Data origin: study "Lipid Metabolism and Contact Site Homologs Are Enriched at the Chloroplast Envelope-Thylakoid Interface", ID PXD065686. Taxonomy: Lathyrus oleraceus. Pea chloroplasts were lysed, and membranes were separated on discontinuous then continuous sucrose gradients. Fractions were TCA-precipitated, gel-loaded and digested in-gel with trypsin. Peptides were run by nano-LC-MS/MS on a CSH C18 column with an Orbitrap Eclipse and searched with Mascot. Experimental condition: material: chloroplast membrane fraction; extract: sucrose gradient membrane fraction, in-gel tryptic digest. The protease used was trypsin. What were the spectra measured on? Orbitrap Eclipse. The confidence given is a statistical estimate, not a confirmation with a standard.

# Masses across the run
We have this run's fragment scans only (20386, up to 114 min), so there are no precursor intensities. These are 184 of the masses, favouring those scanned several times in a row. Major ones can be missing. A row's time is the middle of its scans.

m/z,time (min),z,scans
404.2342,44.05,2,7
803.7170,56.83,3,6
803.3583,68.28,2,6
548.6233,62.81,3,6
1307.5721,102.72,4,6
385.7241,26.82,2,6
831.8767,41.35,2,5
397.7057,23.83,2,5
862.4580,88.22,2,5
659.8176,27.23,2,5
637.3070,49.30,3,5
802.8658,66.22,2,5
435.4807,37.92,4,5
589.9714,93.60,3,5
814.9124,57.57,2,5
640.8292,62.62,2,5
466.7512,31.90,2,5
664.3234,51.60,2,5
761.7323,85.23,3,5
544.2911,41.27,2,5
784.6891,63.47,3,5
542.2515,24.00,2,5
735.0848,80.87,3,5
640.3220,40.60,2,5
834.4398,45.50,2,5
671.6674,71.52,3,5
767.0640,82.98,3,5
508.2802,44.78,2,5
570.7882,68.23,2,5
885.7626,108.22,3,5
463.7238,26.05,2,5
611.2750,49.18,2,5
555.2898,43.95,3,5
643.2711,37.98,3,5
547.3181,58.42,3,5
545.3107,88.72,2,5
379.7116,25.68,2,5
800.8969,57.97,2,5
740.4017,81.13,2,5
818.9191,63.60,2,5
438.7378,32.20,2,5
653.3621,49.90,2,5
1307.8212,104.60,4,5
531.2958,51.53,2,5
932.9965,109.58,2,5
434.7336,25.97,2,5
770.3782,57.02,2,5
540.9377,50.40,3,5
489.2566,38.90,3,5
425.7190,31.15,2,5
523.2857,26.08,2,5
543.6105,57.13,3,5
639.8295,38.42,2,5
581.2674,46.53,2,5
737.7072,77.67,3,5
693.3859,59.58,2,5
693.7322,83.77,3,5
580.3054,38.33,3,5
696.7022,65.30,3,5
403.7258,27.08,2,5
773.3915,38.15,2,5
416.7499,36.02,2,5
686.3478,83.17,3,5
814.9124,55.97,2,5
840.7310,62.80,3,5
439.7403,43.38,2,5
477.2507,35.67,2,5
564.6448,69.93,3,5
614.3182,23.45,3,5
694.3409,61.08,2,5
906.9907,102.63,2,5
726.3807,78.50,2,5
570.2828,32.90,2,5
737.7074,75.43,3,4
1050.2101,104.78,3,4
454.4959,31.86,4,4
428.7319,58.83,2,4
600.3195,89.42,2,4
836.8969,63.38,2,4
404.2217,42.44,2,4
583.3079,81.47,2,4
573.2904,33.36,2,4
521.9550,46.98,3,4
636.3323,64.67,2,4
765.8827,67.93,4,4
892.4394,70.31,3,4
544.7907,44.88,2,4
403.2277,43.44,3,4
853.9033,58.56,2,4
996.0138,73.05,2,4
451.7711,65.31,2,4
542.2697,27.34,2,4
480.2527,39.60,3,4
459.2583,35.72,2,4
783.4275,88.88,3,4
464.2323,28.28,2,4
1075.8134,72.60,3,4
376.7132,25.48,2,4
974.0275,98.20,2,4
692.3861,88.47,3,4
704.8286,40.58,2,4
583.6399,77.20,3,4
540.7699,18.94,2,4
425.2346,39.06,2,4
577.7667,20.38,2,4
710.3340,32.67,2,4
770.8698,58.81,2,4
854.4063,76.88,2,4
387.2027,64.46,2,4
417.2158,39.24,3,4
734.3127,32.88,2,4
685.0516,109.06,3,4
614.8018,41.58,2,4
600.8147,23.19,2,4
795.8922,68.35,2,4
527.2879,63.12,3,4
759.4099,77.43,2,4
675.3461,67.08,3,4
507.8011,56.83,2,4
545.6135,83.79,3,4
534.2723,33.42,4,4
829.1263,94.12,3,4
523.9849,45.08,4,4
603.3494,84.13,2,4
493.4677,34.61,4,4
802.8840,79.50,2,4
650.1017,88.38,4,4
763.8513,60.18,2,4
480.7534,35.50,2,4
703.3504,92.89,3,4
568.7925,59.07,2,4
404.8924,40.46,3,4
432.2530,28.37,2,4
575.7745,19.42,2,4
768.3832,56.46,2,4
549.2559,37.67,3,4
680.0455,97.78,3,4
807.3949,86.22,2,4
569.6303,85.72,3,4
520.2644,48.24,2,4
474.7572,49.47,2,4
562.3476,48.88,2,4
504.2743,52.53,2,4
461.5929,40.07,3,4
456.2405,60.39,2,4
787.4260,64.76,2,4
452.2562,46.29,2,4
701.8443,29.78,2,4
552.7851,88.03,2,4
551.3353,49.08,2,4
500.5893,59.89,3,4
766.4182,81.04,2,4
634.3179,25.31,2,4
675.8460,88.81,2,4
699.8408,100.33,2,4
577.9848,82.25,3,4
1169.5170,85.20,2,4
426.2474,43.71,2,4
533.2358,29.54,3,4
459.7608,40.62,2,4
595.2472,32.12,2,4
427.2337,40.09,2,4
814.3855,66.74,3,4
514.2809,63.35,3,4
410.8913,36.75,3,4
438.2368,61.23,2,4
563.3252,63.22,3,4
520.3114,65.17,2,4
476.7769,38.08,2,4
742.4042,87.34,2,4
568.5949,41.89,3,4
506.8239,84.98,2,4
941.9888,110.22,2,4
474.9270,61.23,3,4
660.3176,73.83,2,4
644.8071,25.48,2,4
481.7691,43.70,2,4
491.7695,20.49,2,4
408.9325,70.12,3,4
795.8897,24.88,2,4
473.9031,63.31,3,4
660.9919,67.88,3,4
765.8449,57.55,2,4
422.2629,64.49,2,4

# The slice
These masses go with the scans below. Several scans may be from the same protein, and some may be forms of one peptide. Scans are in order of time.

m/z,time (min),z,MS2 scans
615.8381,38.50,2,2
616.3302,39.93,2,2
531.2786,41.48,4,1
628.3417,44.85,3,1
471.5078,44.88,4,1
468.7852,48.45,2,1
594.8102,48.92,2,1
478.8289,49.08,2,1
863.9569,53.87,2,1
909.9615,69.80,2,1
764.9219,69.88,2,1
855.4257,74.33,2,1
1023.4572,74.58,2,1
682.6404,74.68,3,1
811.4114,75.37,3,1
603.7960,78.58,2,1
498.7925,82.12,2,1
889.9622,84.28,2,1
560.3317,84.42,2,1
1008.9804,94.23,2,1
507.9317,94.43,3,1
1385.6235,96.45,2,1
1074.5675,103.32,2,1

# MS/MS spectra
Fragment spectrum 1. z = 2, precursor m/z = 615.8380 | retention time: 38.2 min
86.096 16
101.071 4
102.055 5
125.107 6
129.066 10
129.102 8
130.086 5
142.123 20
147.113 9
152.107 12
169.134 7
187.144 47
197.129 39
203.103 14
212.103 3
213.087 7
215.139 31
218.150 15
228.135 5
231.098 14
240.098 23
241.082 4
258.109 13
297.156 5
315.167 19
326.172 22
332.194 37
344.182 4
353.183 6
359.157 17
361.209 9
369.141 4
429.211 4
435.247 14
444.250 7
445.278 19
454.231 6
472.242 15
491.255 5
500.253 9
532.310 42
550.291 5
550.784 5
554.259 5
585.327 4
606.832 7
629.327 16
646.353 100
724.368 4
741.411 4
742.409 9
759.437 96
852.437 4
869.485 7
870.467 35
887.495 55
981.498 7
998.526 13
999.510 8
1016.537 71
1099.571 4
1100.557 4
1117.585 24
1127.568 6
Putative peptide: LTEQLNSLNAK - near certain
Source protein: ATP-dependent zinc metalloprotease FTSH 12 (KIW84_044279, A0A9D4XHG0)
Ions assigned:
147.11,y1
218.15,y2
332.19,y3
445.28,y4
532.31,y5
646.35,y6
759.44,y7
887.50,y8
444.25,y8²⁺
1016.54,y9
1117.59,y10
215.14,b2
344.18,b3
472.24,b4
585.33,b5
129.10,y1-H2O
130.09,y1-NH3
315.17,y3-NH3
629.33,y6-NH3
742.41,y7-NH3
869.49,y8-H2O
870.47,y8-NH3
435.25,y8-H2O²⁺
998.53,y9-H2O
999.51,y9-NH3
1099.57,y10-H2O
1100.56,y10-NH3
550.29,y10-H2O²⁺
550.78,y10-NH3²⁺
197.13,b2-H2O
326.17,b3-H2O
454.23,b4-H2O
187.14,a2
606.83,prec-H2O²⁺
203.10,int(TE-CO)
213.09,int(TE-H2O)
228.14,int(LN)
231.10,int(TE)
240.10,int(EQ-H2O)
258.11,int(EQ)
359.16,int(TEQ)
429.21,int(NSLN)
86.10,immonium L/I
101.07,immonium Q
102.06,immonium E

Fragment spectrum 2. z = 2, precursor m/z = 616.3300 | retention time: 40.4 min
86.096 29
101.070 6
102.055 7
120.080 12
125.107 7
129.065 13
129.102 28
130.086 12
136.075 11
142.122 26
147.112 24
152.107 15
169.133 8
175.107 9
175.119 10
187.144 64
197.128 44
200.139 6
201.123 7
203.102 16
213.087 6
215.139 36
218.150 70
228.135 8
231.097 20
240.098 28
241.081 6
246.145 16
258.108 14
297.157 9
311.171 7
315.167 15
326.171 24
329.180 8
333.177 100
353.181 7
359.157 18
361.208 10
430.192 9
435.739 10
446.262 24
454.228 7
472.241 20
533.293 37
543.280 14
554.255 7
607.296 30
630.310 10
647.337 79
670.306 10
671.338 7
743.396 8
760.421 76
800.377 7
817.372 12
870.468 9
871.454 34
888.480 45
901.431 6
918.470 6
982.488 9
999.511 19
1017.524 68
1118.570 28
Against scan 1, the neutral mass is about 0.98 Da heavier. The peaks in common include that scan's b2, b4, y1 and y2. Shifted by that mass: scan 1's y3 to 333.18, y4 to 446.26, y5 to 533.29, y6 to 647.34, y7 to 760.42.
Putative peptide: LTEQLNSLN[Deamidated]AK - near certain
Source protein: ATP-dependent zinc metalloprotease FTSH 12 (KIW84_044279, A0A9D4XHG0)
Ions assigned:
147.11,y1
218.15,y2
333.18,y3
446.26,y4
533.29,y5
647.34,y6
760.42,y7
888.48,y8
1017.52,y9
1118.57,y10
215.14,b2
472.24,b4
129.10,y1-H2O
130.09,y1-NH3
200.14,y2-H2O
201.12,y2-NH3
630.31,y6-NH3
315.17,y6-H2O²⁺
743.40,y7-NH3
870.47,y8-H2O
871.45,y8-NH3
435.74,y8-H2O²⁺
999.51,y9-H2O
197.13,b2-H2O
326.17,b3-H2O
454.23,b4-H2O
187.14,a2
203.10,int(TE-CO)
213.09,int(TE-H2O)
228.14,int(LN)
231.10,int(TE)
240.10,int(EQ-H2O)
258.11,int(EQ)
359.16,int(TEQ)
430.19,int(NSLN[Deamidated])
86.10,immonium L/I
101.07,immonium Q
102.06,immonium E

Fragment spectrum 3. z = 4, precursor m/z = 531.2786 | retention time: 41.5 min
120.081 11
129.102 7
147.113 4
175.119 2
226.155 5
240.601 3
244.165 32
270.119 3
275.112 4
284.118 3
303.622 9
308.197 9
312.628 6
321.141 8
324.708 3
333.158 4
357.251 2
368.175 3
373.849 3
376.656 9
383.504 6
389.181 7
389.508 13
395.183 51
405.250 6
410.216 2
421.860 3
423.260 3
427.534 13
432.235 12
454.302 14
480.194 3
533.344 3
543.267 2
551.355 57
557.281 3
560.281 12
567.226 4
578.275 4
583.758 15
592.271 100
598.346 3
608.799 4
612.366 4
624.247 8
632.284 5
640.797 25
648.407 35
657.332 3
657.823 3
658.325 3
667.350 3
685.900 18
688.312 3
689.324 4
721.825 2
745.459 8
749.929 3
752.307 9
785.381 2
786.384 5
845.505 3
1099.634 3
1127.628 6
Putative peptide: KGM[Oxidation]M[Oxidation]SGQFQRPPPPPPLPK - near certain
Source protein: Protein hhl1 (KIW84_052824, A0A9D4WT78)
Ions assigned:
147.11,y1
244.17,y2
357.25,y3
454.30,y4
551.36,y5
648.41,y6
324.71,y6²⁺
745.46,y7
612.37,y11²⁺
685.90,y12²⁺
749.93,y13²⁺
333.16,b3
480.19,b4
240.60,b4²⁺
567.23,b5
284.12,b5²⁺
624.25,b6
312.63,b6²⁺
752.31,b7
376.66,b7²⁺
592.27,b10²⁺
395.18,b10³⁺
640.80,b11²⁺
427.53,b11³⁺
689.32,b12²⁺
786.38,b14²⁺
129.10,y1-H2O
226.16,y2-H2O
275.11,b5-H2O²⁺
303.62,b6-H2O²⁺
688.31,b7-CH4SO
583.76,b10-NH3²⁺
632.28,b11-NH3²⁺
308.20,int(PPL)
405.25,int(PPPL)
432.24,int(FQR)
120.08,immonium F

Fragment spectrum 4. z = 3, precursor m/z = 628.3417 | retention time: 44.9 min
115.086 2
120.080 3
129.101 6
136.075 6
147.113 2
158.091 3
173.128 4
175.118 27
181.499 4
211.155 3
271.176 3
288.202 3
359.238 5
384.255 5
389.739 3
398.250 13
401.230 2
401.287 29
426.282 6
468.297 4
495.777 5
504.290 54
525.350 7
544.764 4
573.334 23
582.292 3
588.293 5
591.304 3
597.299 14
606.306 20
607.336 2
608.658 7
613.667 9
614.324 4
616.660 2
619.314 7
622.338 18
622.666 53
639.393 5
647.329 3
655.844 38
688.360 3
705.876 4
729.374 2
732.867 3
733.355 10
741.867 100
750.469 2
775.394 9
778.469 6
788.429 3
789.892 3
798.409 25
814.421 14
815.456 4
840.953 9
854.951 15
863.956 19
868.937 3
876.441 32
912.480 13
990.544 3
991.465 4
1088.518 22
Putative peptide: RVGLVNRPDTSDGDLIR - near certain
Source protein: ATP-dependent zinc metalloprotease FTSH 12 (KIW84_044279, A0A9D4XHG0)
Ions assigned:
175.12,y1
288.20,y2
401.29,y3
573.33,y5
688.36,y6
775.39,y7
876.44,y8
991.47,y9
1088.52,y10
544.76,y10²⁺
729.37,y13²⁺
814.42,y15²⁺
863.96,y16²⁺
426.28,b4
525.35,b5
639.39,b6
398.25,b7²⁺
504.29,b9²⁺
655.84,b12²⁺
741.87,b14²⁺
798.41,b15²⁺
854.95,b16²⁺
158.09,y1-NH3
271.18,y2-NH3
120.08,b2-NH3²⁺
778.47,b7-NH3
389.74,b7-NH3²⁺
990.54,b9-NH3
495.78,b9-NH3²⁺
647.33,b12-NH3²⁺
732.87,b14-H2O²⁺
733.36,b14-NH3²⁺
789.89,b15-NH3²⁺
622.34,prec-H2O³⁺
622.67,prec-NH3³⁺

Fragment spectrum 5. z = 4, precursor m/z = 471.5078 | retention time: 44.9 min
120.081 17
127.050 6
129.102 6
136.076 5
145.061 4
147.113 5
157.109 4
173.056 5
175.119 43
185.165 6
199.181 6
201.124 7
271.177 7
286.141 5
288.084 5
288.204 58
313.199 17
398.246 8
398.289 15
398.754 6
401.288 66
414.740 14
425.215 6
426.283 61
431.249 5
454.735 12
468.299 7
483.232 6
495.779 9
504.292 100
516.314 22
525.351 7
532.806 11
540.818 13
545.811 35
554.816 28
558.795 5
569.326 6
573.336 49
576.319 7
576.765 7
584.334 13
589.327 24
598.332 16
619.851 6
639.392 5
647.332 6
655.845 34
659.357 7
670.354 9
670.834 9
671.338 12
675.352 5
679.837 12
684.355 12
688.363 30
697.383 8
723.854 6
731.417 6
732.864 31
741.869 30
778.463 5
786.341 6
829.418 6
The same neutral mass as scan 4, at another charge and at about the same time. Shared peaks include that scan's b9²⁺, b12²⁺, b14²⁺, y1, y2, y3, y5 and y6.
Putative peptide: RVGLVNRPDTSDGDLIR - near certain
Source protein: ATP-dependent zinc metalloprotease FTSH 12 (KIW84_044279, A0A9D4XHG0)
Ions assigned:
175.12,y1
288.20,y2
401.29,y3
516.31,y4
573.34,y5
688.36,y6
679.84,y12²⁺
313.20,b3
426.28,b4
525.35,b5
639.39,b6
504.29,b9²⁺
554.82,b10²⁺
598.33,b11²⁺
655.85,b12²⁺
684.36,b13²⁺
741.87,b14²⁺
157.11,y1-H2O
271.18,y2-NH3
670.35,y6-H2O
671.34,y6-NH3
670.83,y12-H2O²⁺
120.08,b2-NH3²⁺
778.46,b7-NH3
495.78,b9-NH3²⁺
545.81,b10-H2O²⁺
589.33,b11-H2O²⁺
647.33,b12-NH3²⁺
675.35,b13-H2O²⁺
732.86,b14-H2O²⁺
398.29,a4
145.06,int(DG-CO)
173.06,int(DG)
286.14,int(GDL)
288.08,int(DGD)
483.23,int(NRPD)

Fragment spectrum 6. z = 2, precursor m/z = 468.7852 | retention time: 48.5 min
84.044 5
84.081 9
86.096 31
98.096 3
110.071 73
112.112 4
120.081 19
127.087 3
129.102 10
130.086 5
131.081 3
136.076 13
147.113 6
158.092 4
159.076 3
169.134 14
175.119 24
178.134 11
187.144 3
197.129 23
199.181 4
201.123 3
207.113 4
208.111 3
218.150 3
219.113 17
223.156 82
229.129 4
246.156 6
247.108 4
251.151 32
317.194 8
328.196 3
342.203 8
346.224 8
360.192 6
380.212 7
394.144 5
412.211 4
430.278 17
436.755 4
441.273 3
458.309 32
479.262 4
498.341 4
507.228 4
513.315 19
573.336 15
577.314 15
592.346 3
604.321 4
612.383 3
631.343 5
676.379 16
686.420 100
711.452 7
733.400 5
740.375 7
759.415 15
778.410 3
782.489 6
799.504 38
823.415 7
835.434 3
Putative peptide: HILDLVAR - near certain
Source protein: ATP-dependent zinc metalloprotease FTSH 12 (KIW84_044279, A0A9D4XHG0)
Ions assigned:
175.12,y1
246.16,y2
458.31,y4
573.34,y5
686.42,y6
799.50,y7
251.15,b2
479.26,b4
592.35,b5
158.09,y1-NH3
229.13,y2-NH3
328.20,y3-NH3
346.22,b3-H2O
223.16,a2
342.20,int(ILD)
441.27,int(LDLV)
86.10,immonium L/I
110.07,immonium H

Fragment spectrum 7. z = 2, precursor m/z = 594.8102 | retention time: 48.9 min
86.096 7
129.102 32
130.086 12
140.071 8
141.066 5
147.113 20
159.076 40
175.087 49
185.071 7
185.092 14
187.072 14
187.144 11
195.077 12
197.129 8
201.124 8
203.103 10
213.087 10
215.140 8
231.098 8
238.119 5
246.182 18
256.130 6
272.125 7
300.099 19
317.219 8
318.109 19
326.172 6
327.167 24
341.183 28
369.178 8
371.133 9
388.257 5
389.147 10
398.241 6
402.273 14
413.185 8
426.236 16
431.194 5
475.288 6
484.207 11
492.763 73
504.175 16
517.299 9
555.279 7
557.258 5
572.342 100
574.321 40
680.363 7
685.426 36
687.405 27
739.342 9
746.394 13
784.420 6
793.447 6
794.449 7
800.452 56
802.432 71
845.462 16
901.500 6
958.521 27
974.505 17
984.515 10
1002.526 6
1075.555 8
Putative peptide: ETGVDLGDGVVK - near certain
Source protein: ATP-dependent zinc metalloprotease FTSH 12 (KIW84_044279, A0A9D4XHG0)
Ions assigned:
147.11,y1
246.18,y2
402.27,y4
517.30,y5
574.32,y6
687.41,y7
802.43,y8
901.50,y9
958.52,y10
231.10,b2
129.10,y1-H2O
130.09,y1-NH3
784.42,y8-H2O
213.09,b2-H2O
369.18,b4-H2O
484.21,b5-H2O
203.10,a2
272.13,int(GVD)
86.10,immonium L/I

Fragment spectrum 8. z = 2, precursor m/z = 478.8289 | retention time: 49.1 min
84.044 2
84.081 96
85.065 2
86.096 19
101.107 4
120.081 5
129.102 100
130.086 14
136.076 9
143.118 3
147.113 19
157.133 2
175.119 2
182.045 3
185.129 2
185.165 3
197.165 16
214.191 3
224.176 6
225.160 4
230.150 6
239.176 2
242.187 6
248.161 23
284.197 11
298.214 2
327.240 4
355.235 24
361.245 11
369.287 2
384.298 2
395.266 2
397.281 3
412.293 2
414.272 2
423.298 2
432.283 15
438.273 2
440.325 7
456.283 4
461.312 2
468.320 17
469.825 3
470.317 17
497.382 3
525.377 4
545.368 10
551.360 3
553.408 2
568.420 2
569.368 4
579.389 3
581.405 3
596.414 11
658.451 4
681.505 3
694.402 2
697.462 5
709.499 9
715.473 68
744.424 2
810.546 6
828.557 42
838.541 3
Putative peptide: KLGLIALTK - near certain
Source protein: ATP-dependent zinc metalloprotease FTSH 12 (KIW84_044279, A0A9D4XHG0)
Ions assigned:
147.11,y1
248.16,y2
361.25,y3
432.28,y4
545.37,y5
658.45,y6
715.47,y7
828.56,y8
242.19,b2
412.29,b4
525.38,b5
596.41,b6
709.50,b7
810.55,b8
129.10,y1-H2O
130.09,y1-NH3
230.15,y2-H2O
414.27,y4-H2O
697.46,y7-H2O
224.18,b2-H2O
225.16,b2-NH3
395.27,b4-NH3
579.39,b6-NH3
101.11,a1
214.19,a2
384.30,a4
497.38,a5
568.42,a6
681.51,a7
469.83,prec-H2O²⁺
470.32,prec-NH3²⁺
157.13,int(IA-CO)
185.13,int(IA)
284.20,int(LGL)
298.21,int(LIA)
355.24,int(GLIA)
397.28,int(LGLI)
84.08,immonium K-NH3
86.10,immonium L/I

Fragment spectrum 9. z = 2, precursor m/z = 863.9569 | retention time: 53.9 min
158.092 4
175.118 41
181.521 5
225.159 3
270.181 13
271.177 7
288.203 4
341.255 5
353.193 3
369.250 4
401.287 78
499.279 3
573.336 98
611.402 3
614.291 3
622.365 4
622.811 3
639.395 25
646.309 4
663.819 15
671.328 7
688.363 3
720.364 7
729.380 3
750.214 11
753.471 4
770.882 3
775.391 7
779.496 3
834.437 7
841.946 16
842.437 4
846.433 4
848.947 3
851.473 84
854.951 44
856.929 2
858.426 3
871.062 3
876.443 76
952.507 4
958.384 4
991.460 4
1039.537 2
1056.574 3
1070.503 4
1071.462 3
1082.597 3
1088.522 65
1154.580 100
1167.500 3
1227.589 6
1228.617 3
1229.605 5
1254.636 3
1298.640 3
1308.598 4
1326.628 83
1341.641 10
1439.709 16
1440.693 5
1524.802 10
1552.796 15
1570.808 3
Compared with scan 5, this peptide measures about 156.10 Da lighter. Shared peaks include scan 5's y1, y2, y3, y5 and y6. Shifted by that mass, divided by the ion's charge: that scan's b4 to 270.18 (b3 here), b5 to 369.25 (b4 here), b14²⁺ to 663.82 (b13²⁺ here).
Putative peptide: VGLVNRPDTSDGDLIR - near certain
Source protein: ATP-dependent zinc metalloprotease FTSH 12 (KIW84_044279, A0A9D4XHG0)
Ions assigned:
175.12,y1
288.20,y2
401.29,y3
573.34,y5
688.36,y6
775.39,y7
876.44,y8
991.46,y9
1088.52,y10
622.81,y11²⁺
1570.81,y14
270.18,b3
369.25,b4
639.40,b6
851.47,b8
1154.58,b11
1326.63,b13
663.82,b13²⁺
1439.71,b14
720.36,b14²⁺
1552.80,b15
158.09,y1-NH3
271.18,y2-NH3
858.43,y8-H2O
1070.50,y10-H2O
1227.59,y11-NH3
1341.64,y12-NH3
1440.69,y13-NH3
622.37,b6-NH3
341.26,a4
611.40,a6
1298.64,a13
1524.80,a15
854.95,prec-H2O²⁺

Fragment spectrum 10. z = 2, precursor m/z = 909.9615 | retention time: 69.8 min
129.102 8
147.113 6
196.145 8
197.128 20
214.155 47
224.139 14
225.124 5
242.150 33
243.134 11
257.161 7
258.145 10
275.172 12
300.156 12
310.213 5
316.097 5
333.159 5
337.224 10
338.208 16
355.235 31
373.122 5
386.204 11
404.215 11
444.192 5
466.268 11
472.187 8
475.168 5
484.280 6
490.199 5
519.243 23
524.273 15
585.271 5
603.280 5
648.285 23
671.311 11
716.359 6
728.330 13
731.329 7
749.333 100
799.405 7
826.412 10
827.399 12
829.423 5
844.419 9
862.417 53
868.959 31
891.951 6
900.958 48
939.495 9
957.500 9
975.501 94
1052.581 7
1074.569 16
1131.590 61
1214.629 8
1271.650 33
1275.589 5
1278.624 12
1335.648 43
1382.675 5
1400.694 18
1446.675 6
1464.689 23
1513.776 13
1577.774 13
Putative peptide: QLLEGM[Oxidation]GVLITEDEQK - near certain
Source protein: ATP-dependent zinc metalloprotease FTSH 12 (KIW84_044279, A0A9D4XHG0)
Ions assigned:
147.11,y1
275.17,y2
404.22,y3
519.24,y4
648.29,y5
749.33,y6
862.42,y7
975.50,y8
1074.57,y9
1131.59,y10
1278.62,y11
1335.65,y12
1464.69,y13
1577.77,y14
242.15,b2
355.24,b3
484.28,b4
844.42,b8
957.50,b9
129.10,y1-H2O
257.16,y2-H2O
258.15,y2-NH3
386.20,y3-H2O
1214.63,y11-CH4SO
1271.65,y12-CH4SO
1400.69,y13-CH4SO
1446.68,y13-H2O
1513.78,y14-CH4SO
224.14,b2-H2O
225.12,b2-NH3
337.22,b3-H2O
338.21,b3-NH3
466.27,b4-H2O
524.27,b5-NH3
671.31,b6-NH3
728.33,b7-NH3
826.41,b8-H2O
827.40,b8-NH3
939.50,b9-H2O
1052.58,b10-H2O
214.16,a2
900.96,prec-H2O²⁺
243.13,int(LE)
300.16,int(LEG)
475.17,int(TEDE)

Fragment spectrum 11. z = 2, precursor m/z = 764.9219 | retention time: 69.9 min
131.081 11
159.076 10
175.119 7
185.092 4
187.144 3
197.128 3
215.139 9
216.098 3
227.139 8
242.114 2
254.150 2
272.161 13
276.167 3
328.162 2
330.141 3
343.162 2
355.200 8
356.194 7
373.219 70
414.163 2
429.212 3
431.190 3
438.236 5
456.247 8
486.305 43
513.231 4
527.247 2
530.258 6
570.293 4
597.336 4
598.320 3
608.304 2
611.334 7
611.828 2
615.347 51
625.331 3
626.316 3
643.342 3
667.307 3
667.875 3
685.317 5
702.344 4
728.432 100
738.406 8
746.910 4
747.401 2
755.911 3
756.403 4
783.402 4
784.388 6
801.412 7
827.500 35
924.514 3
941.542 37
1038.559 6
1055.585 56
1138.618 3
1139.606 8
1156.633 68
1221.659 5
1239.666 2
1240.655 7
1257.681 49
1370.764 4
Putative peptide: SALTTNNVIELPTR - near certain
Source protein: Protein hhl1 (KIW84_052824, A0A9D4WT78)
Ions assigned:
175.12,y1
276.17,y2
373.22,y3
486.31,y4
615.35,y5
728.43,y6
827.50,y7
941.54,y8
1055.59,y9
1257.68,y11
1370.76,y12
159.08,b2
272.16,b3
702.34,b7
801.41,b8
1156.63,b11
356.19,y3-NH3
597.34,y5-H2O
598.32,y5-NH3
924.51,y8-NH3
1038.56,y9-NH3
1239.67,y11-H2O
1240.66,y11-NH3
254.15,b3-H2O
355.20,b4-H2O
456.25,b5-H2O
570.29,b6-H2O
685.32,b7-NH3
783.40,b8-H2O
784.39,b8-NH3
1138.62,b11-H2O
1139.61,b11-NH3
131.08,a2
755.91,prec-H2O²⁺
756.40,prec-NH3²⁺
187.14,int(LT-CO)
197.13,int(LT-H2O)
215.14,int(LT)
216.10,int(TN)
328.16,int(NNV)
330.14,int(TNN)
429.21,int(TNNV)
431.19,int(TTNN)

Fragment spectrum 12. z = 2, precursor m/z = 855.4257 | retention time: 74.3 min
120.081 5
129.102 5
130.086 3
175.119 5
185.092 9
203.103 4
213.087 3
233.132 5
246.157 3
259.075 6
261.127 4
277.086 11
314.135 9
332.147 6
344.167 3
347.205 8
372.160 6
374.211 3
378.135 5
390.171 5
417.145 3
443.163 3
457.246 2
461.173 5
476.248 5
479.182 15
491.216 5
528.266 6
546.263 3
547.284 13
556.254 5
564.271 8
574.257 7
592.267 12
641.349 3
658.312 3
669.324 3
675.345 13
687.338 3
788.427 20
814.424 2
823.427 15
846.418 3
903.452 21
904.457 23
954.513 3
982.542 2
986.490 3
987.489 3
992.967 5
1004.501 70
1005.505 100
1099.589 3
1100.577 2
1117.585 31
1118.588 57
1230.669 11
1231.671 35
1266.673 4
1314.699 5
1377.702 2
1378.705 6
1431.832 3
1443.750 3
Putative peptide: no confident match
Part of the spectrum fits: TTEM[Oxidation]LITDLQAETAR, charge 2, m/z 854.93; its peaks: y1 175.12, b2 203.10, y2 246.16, b3 332.15, y3 347.21, y4 476.25, b4 479.18, y5 547.28, b5 592.27, y6 675.35, y7 788.43, y8 903.45, y9 1004.50, y10 1117.59, y11 1230.67, y12 1377.70

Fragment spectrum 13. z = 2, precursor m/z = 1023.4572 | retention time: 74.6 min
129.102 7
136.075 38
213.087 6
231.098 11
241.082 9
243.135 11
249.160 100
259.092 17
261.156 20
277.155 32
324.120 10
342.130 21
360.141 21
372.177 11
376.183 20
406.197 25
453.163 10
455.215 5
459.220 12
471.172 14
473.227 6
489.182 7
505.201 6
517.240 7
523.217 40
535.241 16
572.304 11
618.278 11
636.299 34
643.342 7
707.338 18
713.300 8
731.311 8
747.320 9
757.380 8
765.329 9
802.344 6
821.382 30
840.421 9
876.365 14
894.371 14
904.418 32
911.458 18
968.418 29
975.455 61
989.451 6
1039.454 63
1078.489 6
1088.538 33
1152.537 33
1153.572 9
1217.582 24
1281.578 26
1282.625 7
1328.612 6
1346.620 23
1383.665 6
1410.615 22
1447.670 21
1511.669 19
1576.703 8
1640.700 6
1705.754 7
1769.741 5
Putative peptide: YIEETEELAM[Oxidation]NALM[Oxidation]DNK - near certain
Source protein: ATP-dependent zinc metalloprotease FTSH 12 (KIW84_044279, A0A9D4XHG0)
Ions assigned:
261.16,y2
376.18,y3
523.22,y4
707.34,y6
821.38,y7
968.42,y8
1039.45,y9
1152.54,y10
1281.58,y11
1511.67,y13
1640.70,y14
1769.74,y15
277.16,b2
406.20,b3
535.24,b4
765.33,b6
894.37,b7
1078.49,b9
1410.62,b12
129.10,y1-H2O
459.22,y4-CH4SO
572.30,y5-CH4SO
643.34,y6-CH4SO
757.38,y7-CH4SO
904.42,y8-CH4SO
975.46,y9-CH4SO
1088.54,y10-CH4SO
1217.58,y11-CH4SO
1346.62,y12-CH4SO
1447.67,y13-CH4SO
1705.75,y15-CH4SO
618.28,b5-H2O
747.32,b6-H2O
876.37,b7-H2O
989.45,b8-H2O
249.16,a2
213.09,int(ET-H2O)
231.10,int(ET)
241.08,int(EE-H2O)
243.14,int(IE)
259.09,int(EE)
342.13,int(EET-H2O)
360.14,int(EET)
372.18,int(IEE)
473.23,int(IEET)
489.18,int(EETE)
136.08,immonium Y

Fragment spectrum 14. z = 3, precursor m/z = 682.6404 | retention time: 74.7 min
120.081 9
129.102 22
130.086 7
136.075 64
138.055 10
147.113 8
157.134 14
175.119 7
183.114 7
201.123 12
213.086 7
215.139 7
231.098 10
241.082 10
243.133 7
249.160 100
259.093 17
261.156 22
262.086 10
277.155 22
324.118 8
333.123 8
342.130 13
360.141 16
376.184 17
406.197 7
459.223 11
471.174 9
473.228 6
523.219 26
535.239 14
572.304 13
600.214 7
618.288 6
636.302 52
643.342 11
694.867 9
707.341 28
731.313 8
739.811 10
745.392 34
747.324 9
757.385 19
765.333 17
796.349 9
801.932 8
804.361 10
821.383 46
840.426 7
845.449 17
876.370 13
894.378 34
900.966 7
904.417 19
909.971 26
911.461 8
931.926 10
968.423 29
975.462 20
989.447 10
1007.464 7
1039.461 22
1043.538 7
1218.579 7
Same neutral mass as scan 13, in a different charge state and at about the same time. Shared peaks include scan 13's b7, y2, y3, y4, y6, y7, y8 and y9.
Putative peptide: YIEETEELAM[Oxidation]NALM[Oxidation]DNK - near certain
Source protein: ATP-dependent zinc metalloprotease FTSH 12 (KIW84_044279, A0A9D4XHG0)
Ions assigned:
147.11,y1
261.16,y2
376.18,y3
523.22,y4
636.30,y5
707.34,y6
821.38,y7
968.42,y8
1039.46,y9
277.16,b2
406.20,b3
535.24,b4
765.33,b6
894.38,b7
1007.46,b8
129.10,y1-H2O
130.09,y1-NH3
459.22,y4-CH4SO
572.30,y5-CH4SO
643.34,y6-CH4SO
757.39,y7-CH4SO
804.36,y7-NH3
904.42,y8-CH4SO
975.46,y9-CH4SO
747.32,b6-H2O
876.37,b7-H2O
989.45,b8-H2O
249.16,a2
213.09,int(ET-H2O)
215.14,int(IE-CO)
231.10,int(ET)
241.08,int(EE-H2O)
243.13,int(IE)
259.09,int(EE)
262.09,int(M[Oxidation]N)
333.12,int(AM[Oxidation]N)
342.13,int(EET-H2O)
360.14,int(EET)
473.23,int(IEET)
136.08,immonium Y

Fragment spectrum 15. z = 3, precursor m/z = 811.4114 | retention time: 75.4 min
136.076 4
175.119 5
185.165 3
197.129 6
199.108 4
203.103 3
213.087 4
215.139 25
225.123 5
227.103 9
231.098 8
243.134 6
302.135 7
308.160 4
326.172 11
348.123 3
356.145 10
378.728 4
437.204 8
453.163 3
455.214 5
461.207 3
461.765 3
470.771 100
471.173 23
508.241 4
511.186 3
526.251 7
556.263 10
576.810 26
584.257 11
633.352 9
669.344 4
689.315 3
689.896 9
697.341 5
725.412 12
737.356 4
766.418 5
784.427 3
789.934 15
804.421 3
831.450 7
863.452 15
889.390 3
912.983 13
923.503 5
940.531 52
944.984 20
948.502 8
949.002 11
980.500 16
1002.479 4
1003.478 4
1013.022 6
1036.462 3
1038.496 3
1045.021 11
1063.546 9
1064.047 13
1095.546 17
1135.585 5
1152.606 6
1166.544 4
Putative peptide: ELTEAYM[Oxidation]EALIPDPSPTNIRR - near certain
Source protein: ATP-dependent zinc metalloprotease FTSH 12 (KIW84_044279, A0A9D4XHG0)
Ions assigned:
175.12,y1
378.73,y6²⁺
940.53,y8
470.77,y8²⁺
1152.61,y10
576.81,y10²⁺
633.35,y11²⁺
689.90,y12²⁺
725.41,y13²⁺
789.93,y14²⁺
863.45,y15²⁺
944.98,y16²⁺
980.50,y17²⁺
1045.02,y18²⁺
1095.55,y19²⁺
243.13,b2
923.50,y8-NH3
461.77,y8-H2O²⁺
1135.59,y10-NH3
831.45,y15-CH4SO²⁺
912.98,y16-CH4SO²⁺
948.50,y17-CH4SO²⁺
1013.02,y18-CH4SO²⁺
1063.55,y19-CH4SO²⁺
225.12,b2-H2O
326.17,b3-H2O
455.21,b4-H2O
526.25,b5-H2O
689.32,b6-H2O
215.14,a2
199.11,int(PT)
203.10,int(TE-CO)
213.09,int(PD)
231.10,int(TE)
302.14,int(TEA)
348.12,int(M[Oxidation]EA)
461.21,int(M[Oxidation]EAL)
511.19,int(EAYM[Oxidation])
136.08,immonium Y
949.00,y17-CH4SO²⁺ isotope
1064.05,y19-CH4SO²⁺ isotope

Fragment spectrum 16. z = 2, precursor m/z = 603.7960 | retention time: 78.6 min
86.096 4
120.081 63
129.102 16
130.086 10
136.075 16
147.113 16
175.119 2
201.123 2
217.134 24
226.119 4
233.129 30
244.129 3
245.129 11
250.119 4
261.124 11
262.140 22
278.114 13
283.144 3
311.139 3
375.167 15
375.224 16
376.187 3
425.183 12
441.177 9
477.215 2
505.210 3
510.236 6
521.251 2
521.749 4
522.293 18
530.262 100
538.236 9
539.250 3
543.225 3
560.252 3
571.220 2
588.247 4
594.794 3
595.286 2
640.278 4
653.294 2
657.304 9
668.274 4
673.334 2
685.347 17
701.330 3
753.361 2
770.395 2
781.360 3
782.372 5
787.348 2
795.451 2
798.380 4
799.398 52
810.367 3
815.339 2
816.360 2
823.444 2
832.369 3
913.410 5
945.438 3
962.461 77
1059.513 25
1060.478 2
Putative peptide: FPYNYFLDK - near certain
Source protein: ATP-dependent zinc metalloprotease FTSH 12 (KIW84_044279, A0A9D4XHG0)
Ions assigned:
147.11,y1
262.14,y2
375.22,y3
522.29,y4
799.40,y6
962.46,y7
1059.51,y8
530.26,y8²⁺
245.13,b2
832.37,b6
1060.48,b8
129.10,y1-H2O
130.09,y1-NH3
244.13,y2-H2O
782.37,y6-NH3
521.25,y8-H2O²⁺
521.75,y8-NH3²⁺
505.21,b4-NH3
668.27,b5-NH3
815.34,b6-NH3
217.13,a2
594.79,prec-H2O²⁺
595.29,prec-NH3²⁺
233.13,int(PY-CO)
250.12,int(YN-CO)
261.12,int(PY)
278.11,int(YN)
283.14,int(YF-CO)
311.14,int(YF)
375.17,int(PYN)
376.19,int(FLD)
425.18,int(NYF)
441.18,int(YNY)
539.25,int(YFLD)
588.25,int(YNYF)
798.38,int(PYNYFL)
86.10,immonium L/I
120.08,immonium F
136.08,immonium Y

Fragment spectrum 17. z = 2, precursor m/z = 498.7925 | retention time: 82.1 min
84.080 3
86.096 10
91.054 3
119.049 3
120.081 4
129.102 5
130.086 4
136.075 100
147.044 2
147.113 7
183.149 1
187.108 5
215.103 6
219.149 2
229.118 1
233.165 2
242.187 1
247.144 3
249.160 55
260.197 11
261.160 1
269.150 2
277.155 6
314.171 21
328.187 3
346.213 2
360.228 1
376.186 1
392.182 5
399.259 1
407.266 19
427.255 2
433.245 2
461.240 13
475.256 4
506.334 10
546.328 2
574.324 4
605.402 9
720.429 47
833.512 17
Putative peptide: YLDVVFLK - near certain
Source protein: Thioredoxin F-type, chloroplastic (P29450)
Ions assigned:
147.11,y1
260.20,y2
407.27,y3
506.33,y4
605.40,y5
720.43,y6
833.51,y7
277.16,b2
392.18,b3
129.10,y1-H2O
130.09,y1-NH3
242.19,y2-H2O
249.16,a2
187.11,int(DV-CO)
215.10,int(DV)
219.15,int(VF-CO)
229.12,int(LD)
233.17,int(FL-CO)
247.14,int(VF)
261.16,int(FL)
314.17,int(DVV)
328.19,int(LDV)
346.21,int(VVF)
360.23,int(VFL)
427.26,int(LDVV)
461.24,int(DVVF)
84.08,immonium K-NH3
86.10,immonium L/I
120.08,immonium F
136.08,immonium Y

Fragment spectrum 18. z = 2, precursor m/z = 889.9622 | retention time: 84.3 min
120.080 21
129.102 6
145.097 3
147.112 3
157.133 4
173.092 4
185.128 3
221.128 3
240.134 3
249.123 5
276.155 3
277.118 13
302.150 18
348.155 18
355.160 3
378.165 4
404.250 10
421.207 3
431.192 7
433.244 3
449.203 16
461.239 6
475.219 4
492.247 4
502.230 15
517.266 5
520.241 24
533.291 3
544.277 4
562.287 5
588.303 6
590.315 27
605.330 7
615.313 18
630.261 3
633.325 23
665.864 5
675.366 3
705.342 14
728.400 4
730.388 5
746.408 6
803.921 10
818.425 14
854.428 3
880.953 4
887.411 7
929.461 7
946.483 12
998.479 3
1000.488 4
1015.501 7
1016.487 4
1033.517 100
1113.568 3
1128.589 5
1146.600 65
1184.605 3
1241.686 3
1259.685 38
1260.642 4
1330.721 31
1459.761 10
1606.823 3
Putative peptide: ATFEALISQLDGEKEK - near certain
Source protein: ATP-dependent zinc metalloprotease FTSH 12 (KIW84_044279, A0A9D4XHG0)
Ions assigned:
147.11,y1
276.16,y2
404.25,y3
533.29,y4
590.32,y5
705.34,y6
818.43,y7
946.48,y8
1033.52,y9
517.27,y9²⁺
1146.60,y10
1259.69,y11
1330.72,y12
665.86,y12²⁺
1459.76,y13
730.39,y13²⁺
1606.82,y14
803.92,y14²⁺
173.09,b2
449.20,b4
520.24,b5
633.33,b6
746.41,b7
129.10,y1-H2O
929.46,y8-NH3
1015.50,y9-H2O
1016.49,y9-NH3
1128.59,y10-H2O
302.15,b3-H2O
431.19,b4-H2O
502.23,b5-H2O
615.31,b6-H2O
728.40,b7-H2O
145.10,a2
421.21,a4
492.25,a5
605.33,a6
880.95,prec-H2O²⁺
157.13,int(AL-CO)
185.13,int(AL)
221.13,int(TF-CO)
249.12,int(TF)
277.12,int(FE)
348.16,int(FEA)
378.17,int(TFE)
461.24,int(FEAL)
120.08,immonium F

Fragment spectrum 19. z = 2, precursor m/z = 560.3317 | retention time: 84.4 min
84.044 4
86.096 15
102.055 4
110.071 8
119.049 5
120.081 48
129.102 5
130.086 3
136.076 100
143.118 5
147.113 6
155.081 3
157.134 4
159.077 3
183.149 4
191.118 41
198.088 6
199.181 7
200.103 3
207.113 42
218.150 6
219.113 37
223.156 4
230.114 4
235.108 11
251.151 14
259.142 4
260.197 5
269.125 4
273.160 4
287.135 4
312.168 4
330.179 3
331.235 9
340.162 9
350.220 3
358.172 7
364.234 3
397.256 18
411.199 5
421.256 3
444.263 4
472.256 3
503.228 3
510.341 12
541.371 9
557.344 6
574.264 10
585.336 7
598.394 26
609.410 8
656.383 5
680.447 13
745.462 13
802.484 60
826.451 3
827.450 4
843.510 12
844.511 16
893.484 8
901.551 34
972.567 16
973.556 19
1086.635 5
Putative peptide: FAVGFGPILAK - near certain
Source protein: PDZ domain-containing protein (KIW84_075429, A0A9D4VWN6)
Ions assigned:
147.11,y1
218.15,y2
331.24,y3
541.37,y5
598.39,y6
745.46,y7
802.48,y8
901.55,y9
219.11,b2
973.56,b10
129.10,y1-H2O
130.09,y1-NH3
191.12,a2
155.08,int(GP)
86.10,immonium L/I
120.08,immonium F
Probable co-eluting peptide: YAGTGAAIEYAVLHLK, charge 3, m/z 559.64; its peaks: b2 235.11, y2 260.20, y3 397.26, y4 510.34, y5 609.41, y6 680.45, y7 843.51

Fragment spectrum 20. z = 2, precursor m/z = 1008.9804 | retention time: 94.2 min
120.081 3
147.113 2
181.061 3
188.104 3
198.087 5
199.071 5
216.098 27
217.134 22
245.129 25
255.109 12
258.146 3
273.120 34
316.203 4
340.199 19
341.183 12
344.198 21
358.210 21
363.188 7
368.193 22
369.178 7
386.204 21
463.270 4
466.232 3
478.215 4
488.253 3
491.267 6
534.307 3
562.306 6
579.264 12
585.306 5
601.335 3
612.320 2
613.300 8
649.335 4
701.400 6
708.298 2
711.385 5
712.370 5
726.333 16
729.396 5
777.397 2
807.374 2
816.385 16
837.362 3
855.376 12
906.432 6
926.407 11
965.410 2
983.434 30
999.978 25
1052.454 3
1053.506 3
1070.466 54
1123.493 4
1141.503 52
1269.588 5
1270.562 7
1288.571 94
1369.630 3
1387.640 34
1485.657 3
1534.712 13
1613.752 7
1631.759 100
Putative peptide: QSGLPFVFASGAEFTDSEK - near certain
Source protein: ATP-dependent zinc metalloprotease FTSH 12 (KIW84_044279, A0A9D4XHG0)
Ions assigned:
147.11,y1
363.19,y3
478.22,y4
579.26,y5
726.33,y6
855.38,y7
926.41,y8
983.43,y9
1070.47,y10
1141.50,y11
1288.57,y12
1387.64,y13
1534.71,y14
1631.76,y15
816.39,y15²⁺
216.10,b2
273.12,b3
386.20,b4
729.40,b7
258.15,y2-H2O
837.36,y7-H2O
1052.45,y10-H2O
1123.49,y11-H2O
1270.56,y12-H2O
1369.63,y13-H2O
1613.75,y15-H2O
807.37,y15-H2O²⁺
198.09,b2-H2O
199.07,b2-NH3
255.11,b3-H2O
368.19,b4-H2O
369.18,b4-NH3
466.23,b5-NH3
612.32,b6-H2O
613.30,b6-NH3
711.39,b7-H2O
712.37,b7-NH3
188.10,a2
358.21,a4
701.40,a7
999.98,prec-H2O²⁺
217.13,int(PF-CO)
245.13,int(PF)
344.20,int(PFV)
491.27,int(PFVF)
562.31,int(PFVFA)
649.34,int(PFVFAS)
120.08,immonium F

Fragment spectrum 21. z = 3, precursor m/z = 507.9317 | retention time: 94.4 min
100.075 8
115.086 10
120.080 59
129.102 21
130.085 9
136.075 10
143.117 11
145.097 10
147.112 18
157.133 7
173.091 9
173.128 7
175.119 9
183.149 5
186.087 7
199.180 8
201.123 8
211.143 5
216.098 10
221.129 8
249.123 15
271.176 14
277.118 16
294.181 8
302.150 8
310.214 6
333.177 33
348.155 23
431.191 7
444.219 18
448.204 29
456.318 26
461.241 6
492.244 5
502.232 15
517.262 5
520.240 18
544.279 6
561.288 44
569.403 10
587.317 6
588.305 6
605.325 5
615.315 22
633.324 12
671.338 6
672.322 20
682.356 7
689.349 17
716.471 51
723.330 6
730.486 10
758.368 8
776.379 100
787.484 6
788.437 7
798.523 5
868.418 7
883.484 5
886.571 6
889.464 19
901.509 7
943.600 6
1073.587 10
Compared with scan 18, this peptide measures about 257.14 Da lighter. Shared peaks include that scan's b2, b5, b6 and y1. Moved by the same mass: that scan's y5 to 333.18 (y3 here), y6 to 448.20 (y4 here), y7 to 561.29 (y5 here), y8 to 689.35 (y6 here), y9 to 776.38 (y7 here).
Putative peptide: ATFEALISQLDGEK - near certain
Source protein: ATP-dependent zinc metalloprotease FTSH 12 (KIW84_044279, A0A9D4XHG0)
Ions assigned:
147.11,y1
333.18,y3
448.20,y4
561.29,y5
689.35,y6
776.38,y7
889.46,y8
1073.59,y10
173.09,b2
520.24,b5
633.32,b6
129.10,y1-H2O
130.09,y1-NH3
671.34,y6-H2O
672.32,y6-NH3
758.37,y7-H2O
302.15,b3-H2O
431.19,b4-H2O
502.23,b5-H2O
615.32,b6-H2O
145.10,a2
492.24,a5
173.13,int(IS-CO)
201.12,int(IS)
216.10,int(SQ)
221.13,int(TF-CO)
249.12,int(TF)
277.12,int(FE)
348.16,int(FEA)
461.24,int(FEAL)
120.08,immonium F

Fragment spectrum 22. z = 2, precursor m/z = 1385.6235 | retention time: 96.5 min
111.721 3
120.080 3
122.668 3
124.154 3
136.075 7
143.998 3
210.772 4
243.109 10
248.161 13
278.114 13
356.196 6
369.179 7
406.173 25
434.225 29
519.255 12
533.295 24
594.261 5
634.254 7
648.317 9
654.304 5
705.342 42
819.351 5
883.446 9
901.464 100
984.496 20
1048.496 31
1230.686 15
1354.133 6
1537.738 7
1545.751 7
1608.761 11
Putative peptide: YNQLFDM[Oxidation]AYADNFIM[Oxidation]PVGDVGETK - near certain
Source protein: ATP-dependent zinc metalloprotease FTSH 12 (KIW84_044279, A0A9D4XHG0)
Ions assigned:
248.16,y2
434.23,y4
533.30,y5
648.32,y6
705.34,y7
901.46,y9
1048.50,y10
1608.76,y15
278.11,b2
406.17,b3
519.26,b4
883.45,y9-H2O
984.50,y10-CH4SO
243.11,int(NQ)
356.20,int(NQL)
369.18,int(PVGD)
120.08,immonium F
136.08,immonium Y

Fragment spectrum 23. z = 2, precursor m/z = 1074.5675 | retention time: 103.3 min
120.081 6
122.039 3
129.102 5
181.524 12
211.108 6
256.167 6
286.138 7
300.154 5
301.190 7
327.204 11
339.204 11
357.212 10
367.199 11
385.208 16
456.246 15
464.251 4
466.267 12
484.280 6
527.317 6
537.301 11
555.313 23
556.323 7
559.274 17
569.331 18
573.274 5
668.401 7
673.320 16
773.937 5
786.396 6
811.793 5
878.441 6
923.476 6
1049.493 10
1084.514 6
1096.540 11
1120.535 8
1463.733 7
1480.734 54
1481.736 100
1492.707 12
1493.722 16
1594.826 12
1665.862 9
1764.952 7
Putative peptide: EVGVVAIPTSVFYLNPEEGK - very likely
Source protein: Aminotransferase class I/classII large domain-containing protein (KIW84_053899, A0A9D4WRM8)
Ions assigned:
559.27,y5
673.32,y6
786.40,y7
1096.54,y9
1480.73,y13
286.14,b3
385.21,b4
484.28,b5
555.31,b6
668.40,b7
129.10,y1-H2O
1463.73,y13-NH3
923.48,y17-NH3²⁺
211.11,b2-H2O
367.20,b4-H2O
466.27,b5-H2O
537.30,b6-H2O
357.21,a4
527.32,a6
256.17,int(VGV)
327.20,int(GVVA)
120.08,immonium F

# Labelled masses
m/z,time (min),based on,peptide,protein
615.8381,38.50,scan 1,LTEQLNSLNAK,ATP-dependent zinc metalloprotease FTSH 12 (A0A9D4XHG0)
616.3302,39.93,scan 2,LTEQLNSLN[Deamidated]AK,ATP-dependent zinc metalloprotease FTSH 12 (A0A9D4XHG0)
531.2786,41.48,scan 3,KGM[Oxidation]M[Oxidation]SGQFQRPPPPPPLPK,Protein hhl1 (A0A9D4WT78)
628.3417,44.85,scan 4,RVGLVNRPDTSDGDLIR,ATP-dependent zinc metalloprotease FTSH 12 (A0A9D4XHG0)
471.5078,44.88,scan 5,RVGLVNRPDTSDGDLIR,ATP-dependent zinc metalloprotease FTSH 12 (A0A9D4XHG0)
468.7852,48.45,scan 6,HILDLVAR,ATP-dependent zinc metalloprotease FTSH 12 (A0A9D4XHG0)
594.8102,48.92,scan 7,ETGVDLGDGVVK,ATP-dependent zinc metalloprotease FTSH 12 (A0A9D4XHG0)
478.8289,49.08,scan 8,KLGLIALTK,ATP-dependent zinc metalloprotease FTSH 12 (A0A9D4XHG0)
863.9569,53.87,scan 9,VGLVNRPDTSDGDLIR,ATP-dependent zinc metalloprotease FTSH 12 (A0A9D4XHG0)
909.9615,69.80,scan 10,QLLEGM[Oxidation]GVLITEDEQK,ATP-dependent zinc metalloprotease FTSH 12 (A0A9D4XHG0)
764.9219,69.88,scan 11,SALTTNNVIELPTR,Protein hhl1 (A0A9D4WT78)
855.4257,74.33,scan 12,not assigned,-
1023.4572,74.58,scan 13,YIEETEELAM[Oxidation]NALM[Oxidation]DNK,ATP-dependent zinc metalloprotease FTSH 12 (A0A9D4XHG0)
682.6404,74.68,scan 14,YIEETEELAM[Oxidation]NALM[Oxidation]DNK,ATP-dependent zinc metalloprotease FTSH 12 (A0A9D4XHG0)
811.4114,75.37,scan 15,ELTEAYM[Oxidation]EALIPDPSPTNIRR,ATP-dependent zinc metalloprotease FTSH 12 (A0A9D4XHG0)
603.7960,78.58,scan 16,FPYNYFLDK,ATP-dependent zinc metalloprotease FTSH 12 (A0A9D4XHG0)
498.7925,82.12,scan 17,YLDVVFLK,"Thioredoxin F-type, chloroplastic (P29450)"
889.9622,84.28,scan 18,ATFEALISQLDGEKEK,ATP-dependent zinc metalloprotease FTSH 12 (A0A9D4XHG0)
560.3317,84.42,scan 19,FAVGFGPILAK,PDZ domain-containing protein (A0A9D4VWN6)
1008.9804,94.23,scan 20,QSGLPFVFASGAEFTDSEK,ATP-dependent zinc metalloprotease FTSH 12 (A0A9D4XHG0)
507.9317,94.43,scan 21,ATFEALISQLDGEK,ATP-dependent zinc metalloprotease FTSH 12 (A0A9D4XHG0)
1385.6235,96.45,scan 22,YNQLFDM[Oxidation]AYADNFIM[Oxidation]PVGDVGETK,ATP-dependent zinc metalloprotease FTSH 12 (A0A9D4XHG0)
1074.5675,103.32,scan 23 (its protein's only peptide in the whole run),EVGVVAIPTSVFYLNPEEGK,Aminotransferase class I/classII large domain-containing protein (A0A9D4WRM8) (rests on one peptide)

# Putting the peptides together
- Scans 1, 2, 4, 5, 6, 7, 8, 9, 10, 13, 14, 15, 16, 18, 20, 21 and 22: 14 peptides of ATP-dependent zinc metalloprotease FTSH 12 (KIW84_044279, A0A9D4XHG0). These scans cover residues 81-92, 167-187, 288-298, 342-350, 448-471, 531-549, 591-606, 719-734, 850-875 and 903-927 of its 990 residues.
- Scans 3 and 11: 2 peptides of Protein hhl1 (KIW84_052824, A0A9D4WT78). These scans cover residues 56-74 and 173-186 of its 237 residues.